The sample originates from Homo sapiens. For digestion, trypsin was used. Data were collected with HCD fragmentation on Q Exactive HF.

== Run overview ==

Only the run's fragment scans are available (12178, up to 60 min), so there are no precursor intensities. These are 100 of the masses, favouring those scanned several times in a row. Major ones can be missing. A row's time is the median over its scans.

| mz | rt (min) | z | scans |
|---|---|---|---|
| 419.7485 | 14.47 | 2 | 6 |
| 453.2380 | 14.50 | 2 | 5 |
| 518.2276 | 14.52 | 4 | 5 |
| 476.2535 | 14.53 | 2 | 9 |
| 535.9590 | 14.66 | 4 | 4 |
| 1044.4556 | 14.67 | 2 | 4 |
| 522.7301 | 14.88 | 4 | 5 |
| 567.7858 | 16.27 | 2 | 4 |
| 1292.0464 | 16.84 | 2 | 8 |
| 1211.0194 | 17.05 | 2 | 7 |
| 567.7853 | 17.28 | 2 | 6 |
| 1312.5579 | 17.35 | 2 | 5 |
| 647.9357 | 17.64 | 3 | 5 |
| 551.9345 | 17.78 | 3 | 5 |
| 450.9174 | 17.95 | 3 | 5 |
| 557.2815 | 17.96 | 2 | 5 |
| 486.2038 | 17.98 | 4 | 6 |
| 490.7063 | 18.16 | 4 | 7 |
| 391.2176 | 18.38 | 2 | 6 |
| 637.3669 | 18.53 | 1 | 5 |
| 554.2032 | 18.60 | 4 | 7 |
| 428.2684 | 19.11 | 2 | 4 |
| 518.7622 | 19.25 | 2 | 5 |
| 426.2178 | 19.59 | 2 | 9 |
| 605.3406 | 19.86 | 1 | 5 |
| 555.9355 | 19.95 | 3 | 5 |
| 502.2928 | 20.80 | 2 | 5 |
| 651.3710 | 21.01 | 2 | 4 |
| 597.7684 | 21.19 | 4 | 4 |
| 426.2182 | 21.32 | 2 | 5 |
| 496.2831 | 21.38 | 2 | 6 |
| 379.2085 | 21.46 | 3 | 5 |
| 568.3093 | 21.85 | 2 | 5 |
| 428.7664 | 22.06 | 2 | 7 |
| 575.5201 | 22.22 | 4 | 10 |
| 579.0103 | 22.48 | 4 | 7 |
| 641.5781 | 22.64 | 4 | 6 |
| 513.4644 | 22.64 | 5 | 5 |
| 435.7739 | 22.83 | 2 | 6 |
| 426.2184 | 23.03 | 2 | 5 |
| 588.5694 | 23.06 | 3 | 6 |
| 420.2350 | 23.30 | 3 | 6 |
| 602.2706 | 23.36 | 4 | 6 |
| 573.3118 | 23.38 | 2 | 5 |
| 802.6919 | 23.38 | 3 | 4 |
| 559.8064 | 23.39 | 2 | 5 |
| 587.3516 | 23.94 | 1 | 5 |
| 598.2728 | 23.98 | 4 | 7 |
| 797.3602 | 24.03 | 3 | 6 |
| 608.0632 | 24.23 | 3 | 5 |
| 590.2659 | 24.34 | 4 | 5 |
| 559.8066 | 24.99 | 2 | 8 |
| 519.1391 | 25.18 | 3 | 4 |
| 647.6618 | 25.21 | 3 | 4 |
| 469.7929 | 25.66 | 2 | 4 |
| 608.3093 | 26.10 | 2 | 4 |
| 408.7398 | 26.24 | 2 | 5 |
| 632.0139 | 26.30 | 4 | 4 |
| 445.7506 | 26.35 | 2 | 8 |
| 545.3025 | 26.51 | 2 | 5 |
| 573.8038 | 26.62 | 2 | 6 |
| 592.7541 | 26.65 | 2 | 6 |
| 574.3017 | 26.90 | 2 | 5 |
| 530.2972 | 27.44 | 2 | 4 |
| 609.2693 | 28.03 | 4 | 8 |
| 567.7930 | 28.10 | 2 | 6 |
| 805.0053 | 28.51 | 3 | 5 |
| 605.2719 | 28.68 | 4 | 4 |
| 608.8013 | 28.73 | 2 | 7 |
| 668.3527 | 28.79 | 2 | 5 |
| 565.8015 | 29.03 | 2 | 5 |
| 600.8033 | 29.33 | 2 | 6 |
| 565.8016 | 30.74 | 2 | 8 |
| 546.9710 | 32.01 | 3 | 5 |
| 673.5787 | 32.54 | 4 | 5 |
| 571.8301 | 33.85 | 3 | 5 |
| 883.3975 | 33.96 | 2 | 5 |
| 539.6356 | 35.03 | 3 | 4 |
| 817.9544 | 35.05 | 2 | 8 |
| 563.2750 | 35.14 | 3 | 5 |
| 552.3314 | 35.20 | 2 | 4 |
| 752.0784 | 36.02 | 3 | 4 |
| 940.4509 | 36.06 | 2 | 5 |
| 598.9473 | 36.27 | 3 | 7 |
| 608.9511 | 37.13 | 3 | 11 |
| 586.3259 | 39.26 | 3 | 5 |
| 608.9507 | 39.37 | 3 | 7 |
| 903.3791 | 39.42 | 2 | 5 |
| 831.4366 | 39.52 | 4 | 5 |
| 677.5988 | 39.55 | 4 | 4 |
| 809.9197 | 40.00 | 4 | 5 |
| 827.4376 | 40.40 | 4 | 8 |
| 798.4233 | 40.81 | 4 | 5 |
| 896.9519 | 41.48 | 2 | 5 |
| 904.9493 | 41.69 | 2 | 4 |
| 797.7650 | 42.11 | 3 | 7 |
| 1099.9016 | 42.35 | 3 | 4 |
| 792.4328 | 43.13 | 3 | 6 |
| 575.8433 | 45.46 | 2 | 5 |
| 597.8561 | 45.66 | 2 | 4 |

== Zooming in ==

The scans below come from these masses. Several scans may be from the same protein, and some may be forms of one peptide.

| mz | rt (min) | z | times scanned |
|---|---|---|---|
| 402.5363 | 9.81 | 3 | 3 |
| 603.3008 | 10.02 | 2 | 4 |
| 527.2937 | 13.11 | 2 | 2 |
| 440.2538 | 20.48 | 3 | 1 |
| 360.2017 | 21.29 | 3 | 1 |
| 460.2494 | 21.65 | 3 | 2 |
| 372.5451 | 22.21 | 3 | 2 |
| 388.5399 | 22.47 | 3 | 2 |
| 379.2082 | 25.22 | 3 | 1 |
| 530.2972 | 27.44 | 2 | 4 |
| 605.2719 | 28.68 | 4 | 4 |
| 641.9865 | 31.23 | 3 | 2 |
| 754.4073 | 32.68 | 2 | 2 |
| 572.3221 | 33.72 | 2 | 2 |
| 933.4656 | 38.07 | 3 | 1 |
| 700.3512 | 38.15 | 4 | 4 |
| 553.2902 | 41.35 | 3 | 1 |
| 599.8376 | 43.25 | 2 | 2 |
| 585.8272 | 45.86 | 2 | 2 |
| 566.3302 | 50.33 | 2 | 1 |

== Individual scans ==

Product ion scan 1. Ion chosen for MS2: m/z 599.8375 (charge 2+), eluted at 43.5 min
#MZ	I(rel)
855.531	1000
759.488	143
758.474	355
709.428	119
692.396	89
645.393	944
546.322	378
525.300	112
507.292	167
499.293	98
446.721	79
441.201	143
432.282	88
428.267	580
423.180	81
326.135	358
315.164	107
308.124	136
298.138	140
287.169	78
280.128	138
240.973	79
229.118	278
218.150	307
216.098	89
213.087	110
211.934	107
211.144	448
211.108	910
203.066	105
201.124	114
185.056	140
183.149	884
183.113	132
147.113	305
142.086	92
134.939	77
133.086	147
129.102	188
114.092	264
Peak labels: 114.092 -> a1; 129.102 -> y1-H2O; 142.086 -> b1; 147.113 -> y1; 183.149 -> int. PI-CO; 185.056 -> int. SD-H2O; 201.124 -> a2; 203.066 -> int. SD; 211.108 -> b2-H2O; 211.144 -> int. PI; 213.087 -> int. DP; 216.098 -> int. NT; 218.150 -> y2; 229.118 -> b2; 315.164 -> int. VNT; 326.135 -> b3-H2O; 428.267 -> y8²⁺; 432.282 -> y4; 441.201 -> b4; 525.300 -> int. PIVNT; 546.322 -> y5; 645.393 -> y6; 758.474 -> y7; 855.531 -> y8
Candidate peptides:
1. [+27.9949]-LSDPIVNTLAK, very likely
Protein: S-phase kinase-associated protein 2 (SKP2, Q13309)

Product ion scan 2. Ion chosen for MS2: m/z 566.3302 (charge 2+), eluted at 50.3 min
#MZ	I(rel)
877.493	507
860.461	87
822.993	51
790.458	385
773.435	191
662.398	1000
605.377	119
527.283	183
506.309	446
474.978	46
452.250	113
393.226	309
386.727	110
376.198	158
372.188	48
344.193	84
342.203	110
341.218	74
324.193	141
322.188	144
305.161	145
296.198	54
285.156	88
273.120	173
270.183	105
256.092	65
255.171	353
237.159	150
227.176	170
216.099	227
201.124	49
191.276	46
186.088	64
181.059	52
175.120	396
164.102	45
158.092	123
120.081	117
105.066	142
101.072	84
Peak labels: 101.072 -> immonium Q; 120.081 -> immonium F; 158.092 -> y1-NH3; 175.120 -> y1; 186.088 -> int. QG; 201.124 -> int. LS; 216.099 -> int. SQ; 227.176 -> a2; 237.159 -> b2-H2O; 255.171 -> b2; 270.183 -> int. GVI; 273.120 -> int. SQG; 285.156 -> int. QGV; 305.161 -> y2-NH3; 322.188 -> y2; 324.193 -> b3-H2O; 341.218 -> int. GVIA; 342.203 -> b3; 372.188 -> int. SQGV; 376.198 -> y3-NH3; 393.226 -> y3; 452.250 -> b4-H2O; 506.309 -> y4; 527.283 -> b5; 605.377 -> y5; 662.398 -> y6; 773.435 -> y7-NH3; 790.458 -> y7; 860.461 -> y8-NH3; 877.493 -> y8
Candidate peptides:
1. [+27.9949]-LLSQGVIAFR, very likely
Protein: S-phase kinase-associated protein 2 (SKP2, Q13309)

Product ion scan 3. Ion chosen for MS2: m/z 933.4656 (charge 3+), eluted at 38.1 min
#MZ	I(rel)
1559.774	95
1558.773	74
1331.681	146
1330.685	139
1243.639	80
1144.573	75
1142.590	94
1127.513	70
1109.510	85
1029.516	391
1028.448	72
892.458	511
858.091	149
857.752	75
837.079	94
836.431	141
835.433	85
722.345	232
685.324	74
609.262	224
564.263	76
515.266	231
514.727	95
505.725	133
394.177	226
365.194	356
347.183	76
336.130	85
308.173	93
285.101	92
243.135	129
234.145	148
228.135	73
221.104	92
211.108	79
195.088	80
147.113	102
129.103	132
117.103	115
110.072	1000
Peak labels: 110.072 -> immonium H; 129.103 -> y1-H2O; 147.113 -> y1; 195.088 -> int. HG; 211.108 -> b2-NH3; 228.135 -> b2; 234.145 -> y2; 243.135 -> int. IE; 285.101 -> int. HM[+15.9949]; 308.173 -> int. LHG; 347.183 -> b3-H2O; 365.194 -> b3; 394.177 -> y3; 505.725 -> b9-H2O²⁺; 514.727 -> b9²⁺; 515.266 -> y9²⁺; 564.263 -> b10²⁺; 609.262 -> y5; 685.324 -> b12²⁺; 722.345 -> y6; 835.433 -> y7; 836.431 -> y15²⁺; 857.752 -> y23³⁺; 858.091 -> y23³⁺ M+1; 892.458 -> y8; 1028.448 -> b9; 1029.516 -> y9; 1109.510 -> b10-H2O; 1127.513 -> b10; 1142.590 -> y10; 1243.639 -> y11; 1330.685 -> y12; 1331.681 -> y12 M+1; 1558.773 -> y14; 1559.774 -> y14 M+1
Candidate peptides:
1. VQHM[+15.9949]DLSNSVIEVSTLHGILSQC[+57.0215]SK, near certain
Protein: S-phase kinase-associated protein 2 (SKP2, Q13309)

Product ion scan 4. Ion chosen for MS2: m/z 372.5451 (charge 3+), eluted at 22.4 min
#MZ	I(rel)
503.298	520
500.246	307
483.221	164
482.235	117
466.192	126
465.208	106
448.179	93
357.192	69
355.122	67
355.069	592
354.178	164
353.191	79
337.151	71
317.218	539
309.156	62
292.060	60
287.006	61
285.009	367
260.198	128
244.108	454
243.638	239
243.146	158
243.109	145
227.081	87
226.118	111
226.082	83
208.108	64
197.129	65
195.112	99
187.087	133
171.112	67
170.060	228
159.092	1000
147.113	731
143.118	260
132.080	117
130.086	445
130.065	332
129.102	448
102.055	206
Peak labels: 102.055 -> immonium E; 129.102 -> y1-H2O; 130.086 -> y1-NH3; 143.118 -> int. GI-CO; 147.113 -> y1; 159.092 -> immonium W; 171.112 -> int. GI; 226.118 -> b2-NH3; 243.109 -> int. NQ; 243.146 -> b2; 243.638 -> y4-NH3²⁺; 244.108 -> int. WG; 260.198 -> y2; 317.218 -> y3; 353.191 -> b3-H2O; 354.178 -> b3-NH3; 357.192 -> int. IWG; 482.235 -> b4-H2O; 483.221 -> b4-NH3; 500.246 -> b4; 503.298 -> y4
Candidate peptides:
1. KNQEIWGIK, near certain
Protein: S-phase kinase-associated protein 2 (SKP2, Q13309)

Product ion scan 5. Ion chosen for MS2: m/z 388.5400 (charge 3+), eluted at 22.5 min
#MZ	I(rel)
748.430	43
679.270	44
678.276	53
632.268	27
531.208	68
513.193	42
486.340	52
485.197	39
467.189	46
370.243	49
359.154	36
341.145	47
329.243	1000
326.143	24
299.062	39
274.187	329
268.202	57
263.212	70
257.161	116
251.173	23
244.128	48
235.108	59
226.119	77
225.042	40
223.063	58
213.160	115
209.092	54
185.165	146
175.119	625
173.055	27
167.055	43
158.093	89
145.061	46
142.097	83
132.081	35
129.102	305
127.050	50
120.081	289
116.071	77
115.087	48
Peak labels: 120.081 -> immonium F; 145.061 -> a2; 158.093 -> y1-NH3; 173.055 -> b2; 175.119 -> y1; 185.165 -> int. VI-CO; 213.160 -> int. VI; 244.128 -> int. DK; 257.161 -> y2-NH3; 274.187 -> y2; 359.154 -> int. DKD; 370.243 -> y3-NH3; 486.340 -> y4; 513.193 -> b5-H2O; 531.208 -> b5; 678.276 -> b6; 748.430 -> y6
Candidate peptides:
1. [+27.9949]-GSDKDFVIVR, likely
Protein: S-phase kinase-associated protein 2 (SKP2, Q13309), if the peptide is right

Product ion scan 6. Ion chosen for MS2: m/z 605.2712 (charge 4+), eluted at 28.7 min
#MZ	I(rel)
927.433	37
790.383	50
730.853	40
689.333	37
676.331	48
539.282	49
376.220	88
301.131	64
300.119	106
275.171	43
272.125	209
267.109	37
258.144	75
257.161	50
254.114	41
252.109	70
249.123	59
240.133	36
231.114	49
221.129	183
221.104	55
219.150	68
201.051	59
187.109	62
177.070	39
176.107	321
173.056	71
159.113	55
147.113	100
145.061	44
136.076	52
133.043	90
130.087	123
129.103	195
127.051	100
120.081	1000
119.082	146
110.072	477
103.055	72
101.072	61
Peak labels: 101.072 -> immonium Q; 110.072 -> immonium H; 120.081 -> immonium F; 129.103 -> y1-H2O; 130.087 -> y1-NH3; 133.043 -> immonium C(cam); 136.076 -> immonium Y; 147.113 -> y1; 159.113 -> int. SV-CO; 173.056 -> a2; 187.109 -> int. SV; 201.051 -> b2; 221.129 -> int. FT-CO; 231.114 -> int. FT-H2O; 249.123 -> int. FT; 252.109 -> int. HN; 257.161 -> y2-H2O; 258.144 -> y2-NH3; 267.109 -> int. HE; 272.125 -> a3; 275.171 -> y2; 300.119 -> b3; 301.131 -> int. HY; 376.220 -> y3; 539.282 -> y4; 676.331 -> y5; 689.333 -> y11²⁺; 790.383 -> y6; 927.433 -> y7
Candidate peptides:
1. [+27.9949]-GDVFTC[+57.0215]SVM[+15.9949]HEALHNHYTQK, likely
2. GDVFT[+27.9949]C[+57.0215]SVM[+15.9949]HEALHNHYTQK, long shot
The peaks do not settle the modification site.

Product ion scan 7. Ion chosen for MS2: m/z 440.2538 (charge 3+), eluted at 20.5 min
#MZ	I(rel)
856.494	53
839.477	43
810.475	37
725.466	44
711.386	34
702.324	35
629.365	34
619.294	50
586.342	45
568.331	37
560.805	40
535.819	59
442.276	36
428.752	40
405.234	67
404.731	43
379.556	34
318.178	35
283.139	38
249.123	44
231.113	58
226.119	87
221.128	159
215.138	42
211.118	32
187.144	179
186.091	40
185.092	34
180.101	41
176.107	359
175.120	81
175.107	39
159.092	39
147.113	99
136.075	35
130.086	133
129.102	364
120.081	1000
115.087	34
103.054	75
Peak labels: 120.081 -> immonium F; 129.102 -> y1-H2O; 130.086 -> y1-NH3; 147.113 -> y1; 187.144 -> int. TI-CO; 215.138 -> int. TI; 221.128 -> a2; 231.113 -> b2-H2O; 249.123 -> b2; 318.178 -> y3; 428.752 -> y8²⁺; 442.276 -> int. TIAR; 535.819 -> y10²⁺; 586.342 -> y11²⁺; 629.365 -> y6; 839.477 -> y8-NH3; 856.494 -> y8
Candidate peptides:
1. FTTIARPTIGNK, near certain
Protein: S-phase kinase-associated protein 2 (SKP2, Q13309)

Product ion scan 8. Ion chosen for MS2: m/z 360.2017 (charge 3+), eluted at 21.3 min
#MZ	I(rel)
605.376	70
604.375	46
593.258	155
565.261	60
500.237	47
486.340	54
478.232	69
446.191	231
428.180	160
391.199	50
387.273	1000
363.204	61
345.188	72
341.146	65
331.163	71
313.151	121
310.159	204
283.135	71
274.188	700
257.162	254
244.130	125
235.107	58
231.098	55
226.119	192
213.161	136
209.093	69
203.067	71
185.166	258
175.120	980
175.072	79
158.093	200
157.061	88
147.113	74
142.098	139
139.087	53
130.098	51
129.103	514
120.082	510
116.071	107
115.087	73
Peak labels: 120.082 -> immonium F; 158.093 -> y1-NH3; 175.072 -> a2; 175.120 -> y1; 185.166 -> int. VI-CO; 203.067 -> b2; 213.161 -> int. VI; 244.130 -> int. DK; 257.162 -> y2-NH3; 274.188 -> y2; 313.151 -> b3-H2O; 331.163 -> b3; 387.273 -> y3; 391.199 -> int. KDF; 428.180 -> b4-H2O; 446.191 -> b4; 486.340 -> y4; 565.261 -> a5; 593.258 -> b5
Candidate peptides:
1. SDKDFVIVR, near certain
Protein: S-phase kinase-associated protein 2 (SKP2, Q13309)

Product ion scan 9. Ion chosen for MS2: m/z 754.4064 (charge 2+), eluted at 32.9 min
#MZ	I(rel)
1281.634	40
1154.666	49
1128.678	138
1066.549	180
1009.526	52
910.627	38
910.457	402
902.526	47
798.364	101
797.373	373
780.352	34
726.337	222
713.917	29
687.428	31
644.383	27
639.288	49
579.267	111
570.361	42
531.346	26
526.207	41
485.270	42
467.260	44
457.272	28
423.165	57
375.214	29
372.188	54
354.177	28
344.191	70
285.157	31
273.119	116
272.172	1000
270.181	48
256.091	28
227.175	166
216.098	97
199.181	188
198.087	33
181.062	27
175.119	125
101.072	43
Peak labels: 101.072 -> immonium Q; 175.119 -> y1; 198.087 -> int. SQ-H2O; 199.181 -> a2; 216.098 -> int. SQ; 227.175 -> b2; 270.181 -> int. GVI; 272.172 -> y2; 273.119 -> int. SQG; 285.157 -> int. QGV; 372.188 -> int. SQGV; 375.214 -> int. AFR; 423.165 -> y3; 526.207 -> int. AFRC[+47.9847]; 579.267 -> y4; 726.337 -> y5; 780.352 -> y6-NH3; 797.373 -> y6; 910.457 -> y7; 1009.526 -> y8; 1066.549 -> y9; 1281.634 -> y11
Candidate peptides:
1. LLSQGVIAFRC[+47.9847]PR, very likely
Protein: S-phase kinase-associated protein 2 (SKP2, Q13309)

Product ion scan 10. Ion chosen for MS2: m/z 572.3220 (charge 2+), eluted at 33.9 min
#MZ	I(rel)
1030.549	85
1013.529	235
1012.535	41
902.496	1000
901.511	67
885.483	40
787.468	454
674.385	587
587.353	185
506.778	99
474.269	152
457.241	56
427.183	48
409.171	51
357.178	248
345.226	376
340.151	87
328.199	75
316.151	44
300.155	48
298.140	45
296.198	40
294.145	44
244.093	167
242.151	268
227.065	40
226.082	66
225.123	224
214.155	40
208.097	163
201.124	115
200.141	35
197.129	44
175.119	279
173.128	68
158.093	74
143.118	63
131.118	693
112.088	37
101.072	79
Peak labels: 101.072 -> immonium Q; 112.088 -> immonium R-NH3; 158.093 -> y1-NH3; 173.128 -> int. LS-CO; 175.119 -> y1; 201.124 -> int. LS; 214.155 -> a2; 225.123 -> b2-NH3; 242.151 -> b2; 244.093 -> int. QN[+0.9840]; 298.140 -> int. N[+0.9840]LS-H2O; 300.155 -> int. LEG; 316.151 -> int. N[+0.9840]LS; 328.199 -> y3-NH3; 340.151 -> b3-NH3; 345.226 -> y3; 357.178 -> b3; 457.241 -> y4-NH3; 474.269 -> y4; 506.778 -> y9-H2O²⁺; 587.353 -> y5; 674.385 -> y6; 787.468 -> y7; 902.496 -> y8; 1013.529 -> y9-NH3; 1030.549 -> y9
Candidate peptides:
1. LQN[+0.9840]LSLEGLR, near certain
Protein: S-phase kinase-associated protein 2 (SKP2, Q13309)

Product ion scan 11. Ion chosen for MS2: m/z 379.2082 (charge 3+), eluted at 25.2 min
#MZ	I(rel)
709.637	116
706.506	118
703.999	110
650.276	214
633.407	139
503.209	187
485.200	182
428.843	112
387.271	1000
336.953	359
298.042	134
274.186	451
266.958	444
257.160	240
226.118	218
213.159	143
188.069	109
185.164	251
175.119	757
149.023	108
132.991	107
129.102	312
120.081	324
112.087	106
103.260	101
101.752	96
Compared with scan 8, this peptide measures about 57.02 Da heavier. Shared peaks include that scan's y1, y2 and y3. Moved by the same mass: scan 8's b4 to 503.209 (b5 here), b5 to 650.276 (b6 here).
Peak labels: 112.087 -> immonium R-NH3; 120.081 -> immonium F; 175.119 -> y1; 185.164 -> int. VI-CO; 213.159 -> int. VI; 257.160 -> y2-NH3; 274.186 -> y2; 387.271 -> y3; 485.200 -> b5-H2O; 503.209 -> b5; 633.407 -> y5; 650.276 -> b6
Candidate peptides:
1. GSDKDFVIVR, near certain
Protein: S-phase kinase-associated protein 2 (SKP2, Q13309)

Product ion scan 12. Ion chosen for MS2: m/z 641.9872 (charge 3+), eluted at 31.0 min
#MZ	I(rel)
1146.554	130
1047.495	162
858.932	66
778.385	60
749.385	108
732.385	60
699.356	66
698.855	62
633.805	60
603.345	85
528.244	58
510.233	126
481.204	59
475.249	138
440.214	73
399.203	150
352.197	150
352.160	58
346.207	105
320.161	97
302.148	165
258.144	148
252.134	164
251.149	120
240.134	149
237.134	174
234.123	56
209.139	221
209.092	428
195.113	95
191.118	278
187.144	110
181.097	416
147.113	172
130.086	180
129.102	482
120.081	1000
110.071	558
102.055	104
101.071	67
Peak labels: 101.071 -> immonium Q; 102.055 -> immonium E; 110.071 -> immonium H; 120.081 -> immonium F; 129.102 -> y1-H2O; 130.086 -> y1-NH3; 147.113 -> y1; 181.097 -> a2; 209.092 -> b2; 209.139 -> int. HV-CO; 237.134 -> int. HV; 251.149 -> int. IH; 252.134 -> a3; 258.144 -> y2-NH3; 302.148 -> int. AFT-H2O; 320.161 -> int. AFT; 346.207 -> y3; 352.160 -> int. HVD; 352.197 -> int. TIH; 475.249 -> y4; 481.204 -> int. HVDE; 510.233 -> b5-H2O; 528.244 -> b5; 603.345 -> y5; 633.805 -> y11-NH3²⁺; 698.855 -> y12²⁺; 699.356 -> y12²⁺ M+1; 732.385 -> y6; 749.385 -> y13²⁺; 778.385 -> b7; 1047.495 -> y9; 1146.554 -> y10
Candidate peptides:
1. [-17.0265]-QPAFTIHVDEAEKEAQK, near certain
Protein: Cyclin-A2 (CCNA2, P20248)

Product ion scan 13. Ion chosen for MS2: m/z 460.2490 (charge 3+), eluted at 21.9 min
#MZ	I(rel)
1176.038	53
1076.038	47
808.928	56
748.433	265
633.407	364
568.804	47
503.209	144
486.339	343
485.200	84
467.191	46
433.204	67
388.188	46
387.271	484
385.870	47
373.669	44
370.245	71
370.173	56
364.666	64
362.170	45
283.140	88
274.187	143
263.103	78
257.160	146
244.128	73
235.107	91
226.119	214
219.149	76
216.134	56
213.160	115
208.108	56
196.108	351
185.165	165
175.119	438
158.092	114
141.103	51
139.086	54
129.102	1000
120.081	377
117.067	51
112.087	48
Against scan 11, the neutral mass is about 243.12 Da heavier. Shared peaks include that scan's y1, y2, y3 and y5.
Peak labels: 112.087 -> immonium R-NH3; 120.081 -> immonium F; 158.092 -> y1-NH3; 175.119 -> y1; 185.165 -> int. VI-CO; 213.160 -> int. VI; 216.134 -> a2; 226.119 -> b2-H2O; 235.107 -> int. DF-CO; 244.128 -> b2; 257.160 -> y2-NH3; 263.103 -> int. DF; 274.187 -> y2; 283.140 -> b3-H2O; 362.170 -> int. DFV; 364.666 -> b7-H2O²⁺; 370.173 -> b4-H2O; 370.245 -> y3-NH3; 373.669 -> b7²⁺; 387.271 -> y3; 485.200 -> b5-H2O; 486.339 -> y4; 503.209 -> b5; 633.407 -> y5; 748.433 -> y6
Candidate peptides:
1. [+27.9949]-SKGSDKDFVIVR, very likely
Protein: S-phase kinase-associated protein 2 (SKP2, Q13309)

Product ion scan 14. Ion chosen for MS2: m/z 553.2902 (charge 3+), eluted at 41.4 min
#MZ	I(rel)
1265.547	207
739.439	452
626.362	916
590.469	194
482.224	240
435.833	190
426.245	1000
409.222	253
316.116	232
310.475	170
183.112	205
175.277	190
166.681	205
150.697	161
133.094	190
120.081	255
Peak labels: 120.081 -> immonium F; 316.116 -> b3; 409.222 -> y4-NH3; 426.245 -> y4; 482.224 -> b5-H2O; 626.362 -> y6; 739.439 -> y7
Candidate peptides:
1. EDALAFNSAISLPGPR, very likely
Protein: Cyclin-A2 (CCNA2, P20248)

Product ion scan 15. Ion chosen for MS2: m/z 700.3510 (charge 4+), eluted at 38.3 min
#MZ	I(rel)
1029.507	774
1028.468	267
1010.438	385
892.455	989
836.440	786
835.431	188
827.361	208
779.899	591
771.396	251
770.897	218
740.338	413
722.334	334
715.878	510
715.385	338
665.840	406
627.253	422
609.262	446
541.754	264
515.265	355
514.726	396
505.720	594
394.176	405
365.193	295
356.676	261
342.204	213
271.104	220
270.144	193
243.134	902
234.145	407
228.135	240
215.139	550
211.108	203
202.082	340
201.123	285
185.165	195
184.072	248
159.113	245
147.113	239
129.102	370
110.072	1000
The same neutral mass as scan 3, at another charge and at about the same time. The peaks in common include scan 3's y2, y3, y5, y7, y8, y9, y9²⁺ and y15²⁺.
Peak labels: 110.072 -> immonium H; 129.102 -> y1-H2O; 147.113 -> y1; 184.072 -> int. SN-H2O; 201.123 -> int. LS; 202.082 -> int. SN; 211.108 -> b2-NH3; 215.139 -> int. TL; 228.135 -> b2; 234.145 -> y2; 243.134 -> int. IE; 342.204 -> int. VIE; 365.193 -> b3; 394.176 -> y3; 505.720 -> b9-H2O²⁺; 514.726 -> b9²⁺; 515.265 -> y9²⁺; 609.262 -> y5; 627.253 -> b5; 665.840 -> y12²⁺; 715.385 -> y13²⁺; 722.334 -> b6-H2O; 740.338 -> b6; 770.897 -> y14-H2O²⁺; 771.396 -> y14-NH3²⁺; 779.899 -> y14²⁺; 827.361 -> b7; 835.431 -> y7; 836.440 -> y15²⁺; 892.455 -> y8; 1010.438 -> b9-H2O; 1029.507 -> y9
Candidate peptides:
1. VQHM[+15.9949]DLSNSVIEVSTLHGILSQC[+57.0215]SK, near certain
Protein: S-phase kinase-associated protein 2 (SKP2, Q13309)

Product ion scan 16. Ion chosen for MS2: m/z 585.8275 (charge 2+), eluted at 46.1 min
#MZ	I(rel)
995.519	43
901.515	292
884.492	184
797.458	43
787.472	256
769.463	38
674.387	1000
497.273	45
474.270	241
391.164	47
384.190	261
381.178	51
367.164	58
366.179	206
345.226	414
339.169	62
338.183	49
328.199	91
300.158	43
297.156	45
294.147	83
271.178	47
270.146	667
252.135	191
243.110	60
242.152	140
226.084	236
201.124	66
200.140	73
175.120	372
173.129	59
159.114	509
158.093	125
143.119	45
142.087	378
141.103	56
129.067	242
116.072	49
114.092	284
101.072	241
Against scan 10, this peptide measures about 27.01 Da heavier. Shared peaks include scan 10's y1, y3, y4, y6 and y7. Moved by the same mass: scan 10's b3 to 384.190.
Peak labels: 101.072 -> immonium Q; 114.092 -> a1; 142.087 -> b1; 158.093 -> y1-NH3; 173.129 -> int. LS-CO; 175.120 -> y1; 201.124 -> int. LS; 242.152 -> a2; 243.110 -> int. QN; 252.135 -> b2-H2O; 270.146 -> b2; 271.178 -> y2-NH3; 300.158 -> int. LEG; 328.199 -> y3-NH3; 345.226 -> y3; 366.179 -> b3-H2O; 367.164 -> b3-NH3; 384.190 -> b3; 474.270 -> y4; 497.273 -> b4; 674.387 -> y6; 769.463 -> y7-H2O; 787.472 -> y7; 884.492 -> y8-NH3; 901.515 -> y8
Candidate peptides:
1. [+27.9949]-LQNLSLEGLR, very likely
Protein: S-phase kinase-associated protein 2 (SKP2, Q13309)

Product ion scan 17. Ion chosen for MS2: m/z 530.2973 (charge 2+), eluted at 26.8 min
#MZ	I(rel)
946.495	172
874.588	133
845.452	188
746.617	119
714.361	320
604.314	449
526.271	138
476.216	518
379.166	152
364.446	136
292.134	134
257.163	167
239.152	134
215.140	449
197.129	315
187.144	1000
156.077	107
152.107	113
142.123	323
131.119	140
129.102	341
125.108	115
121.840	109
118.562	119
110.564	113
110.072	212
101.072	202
Peak labels: 101.072 -> immonium Q; 187.144 -> a2; 197.129 -> b2-H2O; 215.140 -> b2; 257.163 -> int. QK; 292.134 -> y2; 379.166 -> y3; 476.216 -> y4; 604.314 -> y5; 714.361 -> y6-H2O; 845.452 -> y7; 946.495 -> y8
Candidate peptides:
1. LTLQKPSC[+57.0215]L, near certain
Protein: S-phase kinase-associated protein 2 (SKP2, Q13309)

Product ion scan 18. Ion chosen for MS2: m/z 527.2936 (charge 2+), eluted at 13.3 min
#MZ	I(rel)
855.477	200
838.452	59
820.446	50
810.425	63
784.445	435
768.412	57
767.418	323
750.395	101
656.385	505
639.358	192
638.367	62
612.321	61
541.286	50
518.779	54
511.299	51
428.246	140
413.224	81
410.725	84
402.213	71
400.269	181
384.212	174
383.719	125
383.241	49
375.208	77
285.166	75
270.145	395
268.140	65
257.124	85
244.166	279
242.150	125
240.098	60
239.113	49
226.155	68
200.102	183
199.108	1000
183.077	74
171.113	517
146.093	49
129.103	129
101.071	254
Peak labels: 101.071 -> immonium Q; 129.103 -> y1-H2O; 171.113 -> a2; 199.108 -> b2; 200.102 -> int. AQ; 226.155 -> y2-H2O; 242.150 -> a3; 244.166 -> y2; 257.124 -> int. QQ; 270.145 -> b3; 285.166 -> int. QR; 383.241 -> y3-NH3; 384.212 -> y6-NH3²⁺; 400.269 -> y3; 413.224 -> int. QQR; 428.246 -> y7²⁺; 511.299 -> y4-NH3; 518.779 -> parent-NH3²⁺; 541.286 -> int. QQQR; 639.358 -> y5-NH3; 656.385 -> y5; 767.418 -> y6-NH3; 784.445 -> y6; 810.425 -> b7; 838.452 -> y7-NH3; 855.477 -> y7
Candidate peptides:
1. [+27.9949]-GLAQQQRPK, very likely
Protein: Cyclin-A2 (CCNA2, P20248)

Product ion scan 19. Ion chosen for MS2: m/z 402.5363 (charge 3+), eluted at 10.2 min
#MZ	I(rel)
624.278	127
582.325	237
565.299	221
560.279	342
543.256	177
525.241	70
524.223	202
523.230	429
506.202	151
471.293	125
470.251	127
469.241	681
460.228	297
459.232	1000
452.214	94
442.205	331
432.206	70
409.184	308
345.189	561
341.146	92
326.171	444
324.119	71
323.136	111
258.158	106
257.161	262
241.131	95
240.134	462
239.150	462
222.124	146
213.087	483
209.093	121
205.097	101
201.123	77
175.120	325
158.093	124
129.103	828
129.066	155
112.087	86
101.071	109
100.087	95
Peak labels: 101.071 -> immonium Q; 112.087 -> immonium R-NH3; 158.093 -> y1-NH3; 175.120 -> y1; 205.097 -> y3²⁺; 239.150 -> b2-H2O; 240.134 -> b2-NH3; 257.161 -> b2; 258.158 -> y2-CH4SO; 326.171 -> int. PDI; 341.146 -> int. QPD; 345.189 -> y3-CH4SO; 409.184 -> y3; 452.214 -> b4-NH3; 459.232 -> y4-CH4SO; 469.241 -> b4; 506.202 -> y4-NH3; 523.230 -> y4; 560.279 -> y5-CH4SO; 565.299 -> b5-NH3; 582.325 -> b5; 624.278 -> y5
Candidate peptides:
1. KQPDITNSM[+15.9949]R, near certain
Protein: Cyclin-A2 (CCNA2, P20248)

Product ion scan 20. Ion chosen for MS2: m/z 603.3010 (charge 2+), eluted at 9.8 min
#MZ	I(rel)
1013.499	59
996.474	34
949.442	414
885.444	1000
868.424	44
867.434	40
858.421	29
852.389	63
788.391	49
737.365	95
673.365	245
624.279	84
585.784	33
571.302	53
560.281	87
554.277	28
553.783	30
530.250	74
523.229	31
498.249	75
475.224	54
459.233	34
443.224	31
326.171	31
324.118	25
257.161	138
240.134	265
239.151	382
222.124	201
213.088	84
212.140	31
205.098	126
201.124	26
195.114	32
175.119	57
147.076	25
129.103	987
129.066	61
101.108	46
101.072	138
The same neutral mass as scan 19, in a different charge state and at about the same time. The peaks in common include scan 19's b2, y1, y4 and y5.
Peak labels: 101.072 -> immonium Q; 101.108 -> a1; 175.119 -> y1; 239.151 -> b2-H2O; 240.134 -> b2-NH3; 257.161 -> b2; 326.171 -> int. PDI; 443.224 -> y8-CH4SO²⁺; 459.233 -> y4-CH4SO; 475.224 -> y8²⁺; 523.229 -> y4; 530.250 -> y9-H2O²⁺; 560.281 -> y5-CH4SO; 571.302 -> parent-CH4SO²⁺; 624.279 -> y5; 673.365 -> y6-CH4SO; 737.365 -> y6; 788.391 -> y7-CH4SO; 852.389 -> y7; 885.444 -> y8-CH4SO; 949.442 -> y8; 1013.499 -> y9-CH4SO
Candidate peptides:
1. KQPDITNSM[+15.9949]R, near certain
Protein: Cyclin-A2 (CCNA2, P20248)

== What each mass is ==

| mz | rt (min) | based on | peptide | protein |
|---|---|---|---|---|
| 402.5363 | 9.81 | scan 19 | KQPDITNSM[+15.9949]R | CCNA2 |
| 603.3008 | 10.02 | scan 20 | KQPDITNSM[+15.9949]R | CCNA2 |
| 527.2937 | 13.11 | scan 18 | [+27.9949]-GLAQQQRPK | CCNA2 |
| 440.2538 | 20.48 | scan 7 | FTTIARPTIGNK | SKP2 |
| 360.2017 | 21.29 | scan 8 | SDKDFVIVR | SKP2 |
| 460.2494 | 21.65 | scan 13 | [+27.9949]-SKGSDKDFVIVR | SKP2 |
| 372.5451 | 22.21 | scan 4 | KNQEIWGIK | SKP2 |
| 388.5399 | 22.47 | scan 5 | [+27.9949]-GSDKDFVIVR (uncertain) | SKP2, if the peptide is right |
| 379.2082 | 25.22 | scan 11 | GSDKDFVIVR | SKP2 |
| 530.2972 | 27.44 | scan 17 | LTLQKPSC[+57.0215]L | SKP2 |
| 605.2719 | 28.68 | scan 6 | [+27.9949]-GDVFTC[+57.0215]SVM[+15.9949]HEALHNHYTQK (uncertain) | - |
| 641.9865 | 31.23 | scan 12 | [-17.0265]-QPAFTIHVDEAEKEAQK | CCNA2 |
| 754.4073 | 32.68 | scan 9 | LLSQGVIAFRC[+47.9847]PR | SKP2 |
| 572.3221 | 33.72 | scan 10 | LQN[+0.9840]LSLEGLR | SKP2 |
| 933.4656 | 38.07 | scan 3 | VQHM[+15.9949]DLSNSVIEVSTLHGILSQC[+57.0215]SK | SKP2 |
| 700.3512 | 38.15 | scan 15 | VQHM[+15.9949]DLSNSVIEVSTLHGILSQC[+57.0215]SK | SKP2 |
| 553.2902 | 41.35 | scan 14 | EDALAFNSAISLPGPR | CCNA2 |
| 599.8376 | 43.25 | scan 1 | [+27.9949]-LSDPIVNTLAK | SKP2 |
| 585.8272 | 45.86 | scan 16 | [+27.9949]-LQNLSLEGLR | SKP2 |
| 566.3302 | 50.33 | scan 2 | [+27.9949]-LLSQGVIAFR | SKP2 |

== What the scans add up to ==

- Scans 1, 2, 3, 4, 7, 8, 9, 10, 11, 13, 15, 16 and 17: 11 peptides of S-phase kinase-associated protein 2 (SKP2, Q13309). These scans cover residues 72-83, 155-167, 183-228, 393-413 and 416-424 of its 424 residues. Scan 5 may belong here too.
- Scans 12, 14, 18, 19 and 20: 4 peptides of Cyclin-A2 (CCNA2, P20248). These scans cover residues 60-68, 96-112, 123-138 and 202-211 of its 432 residues.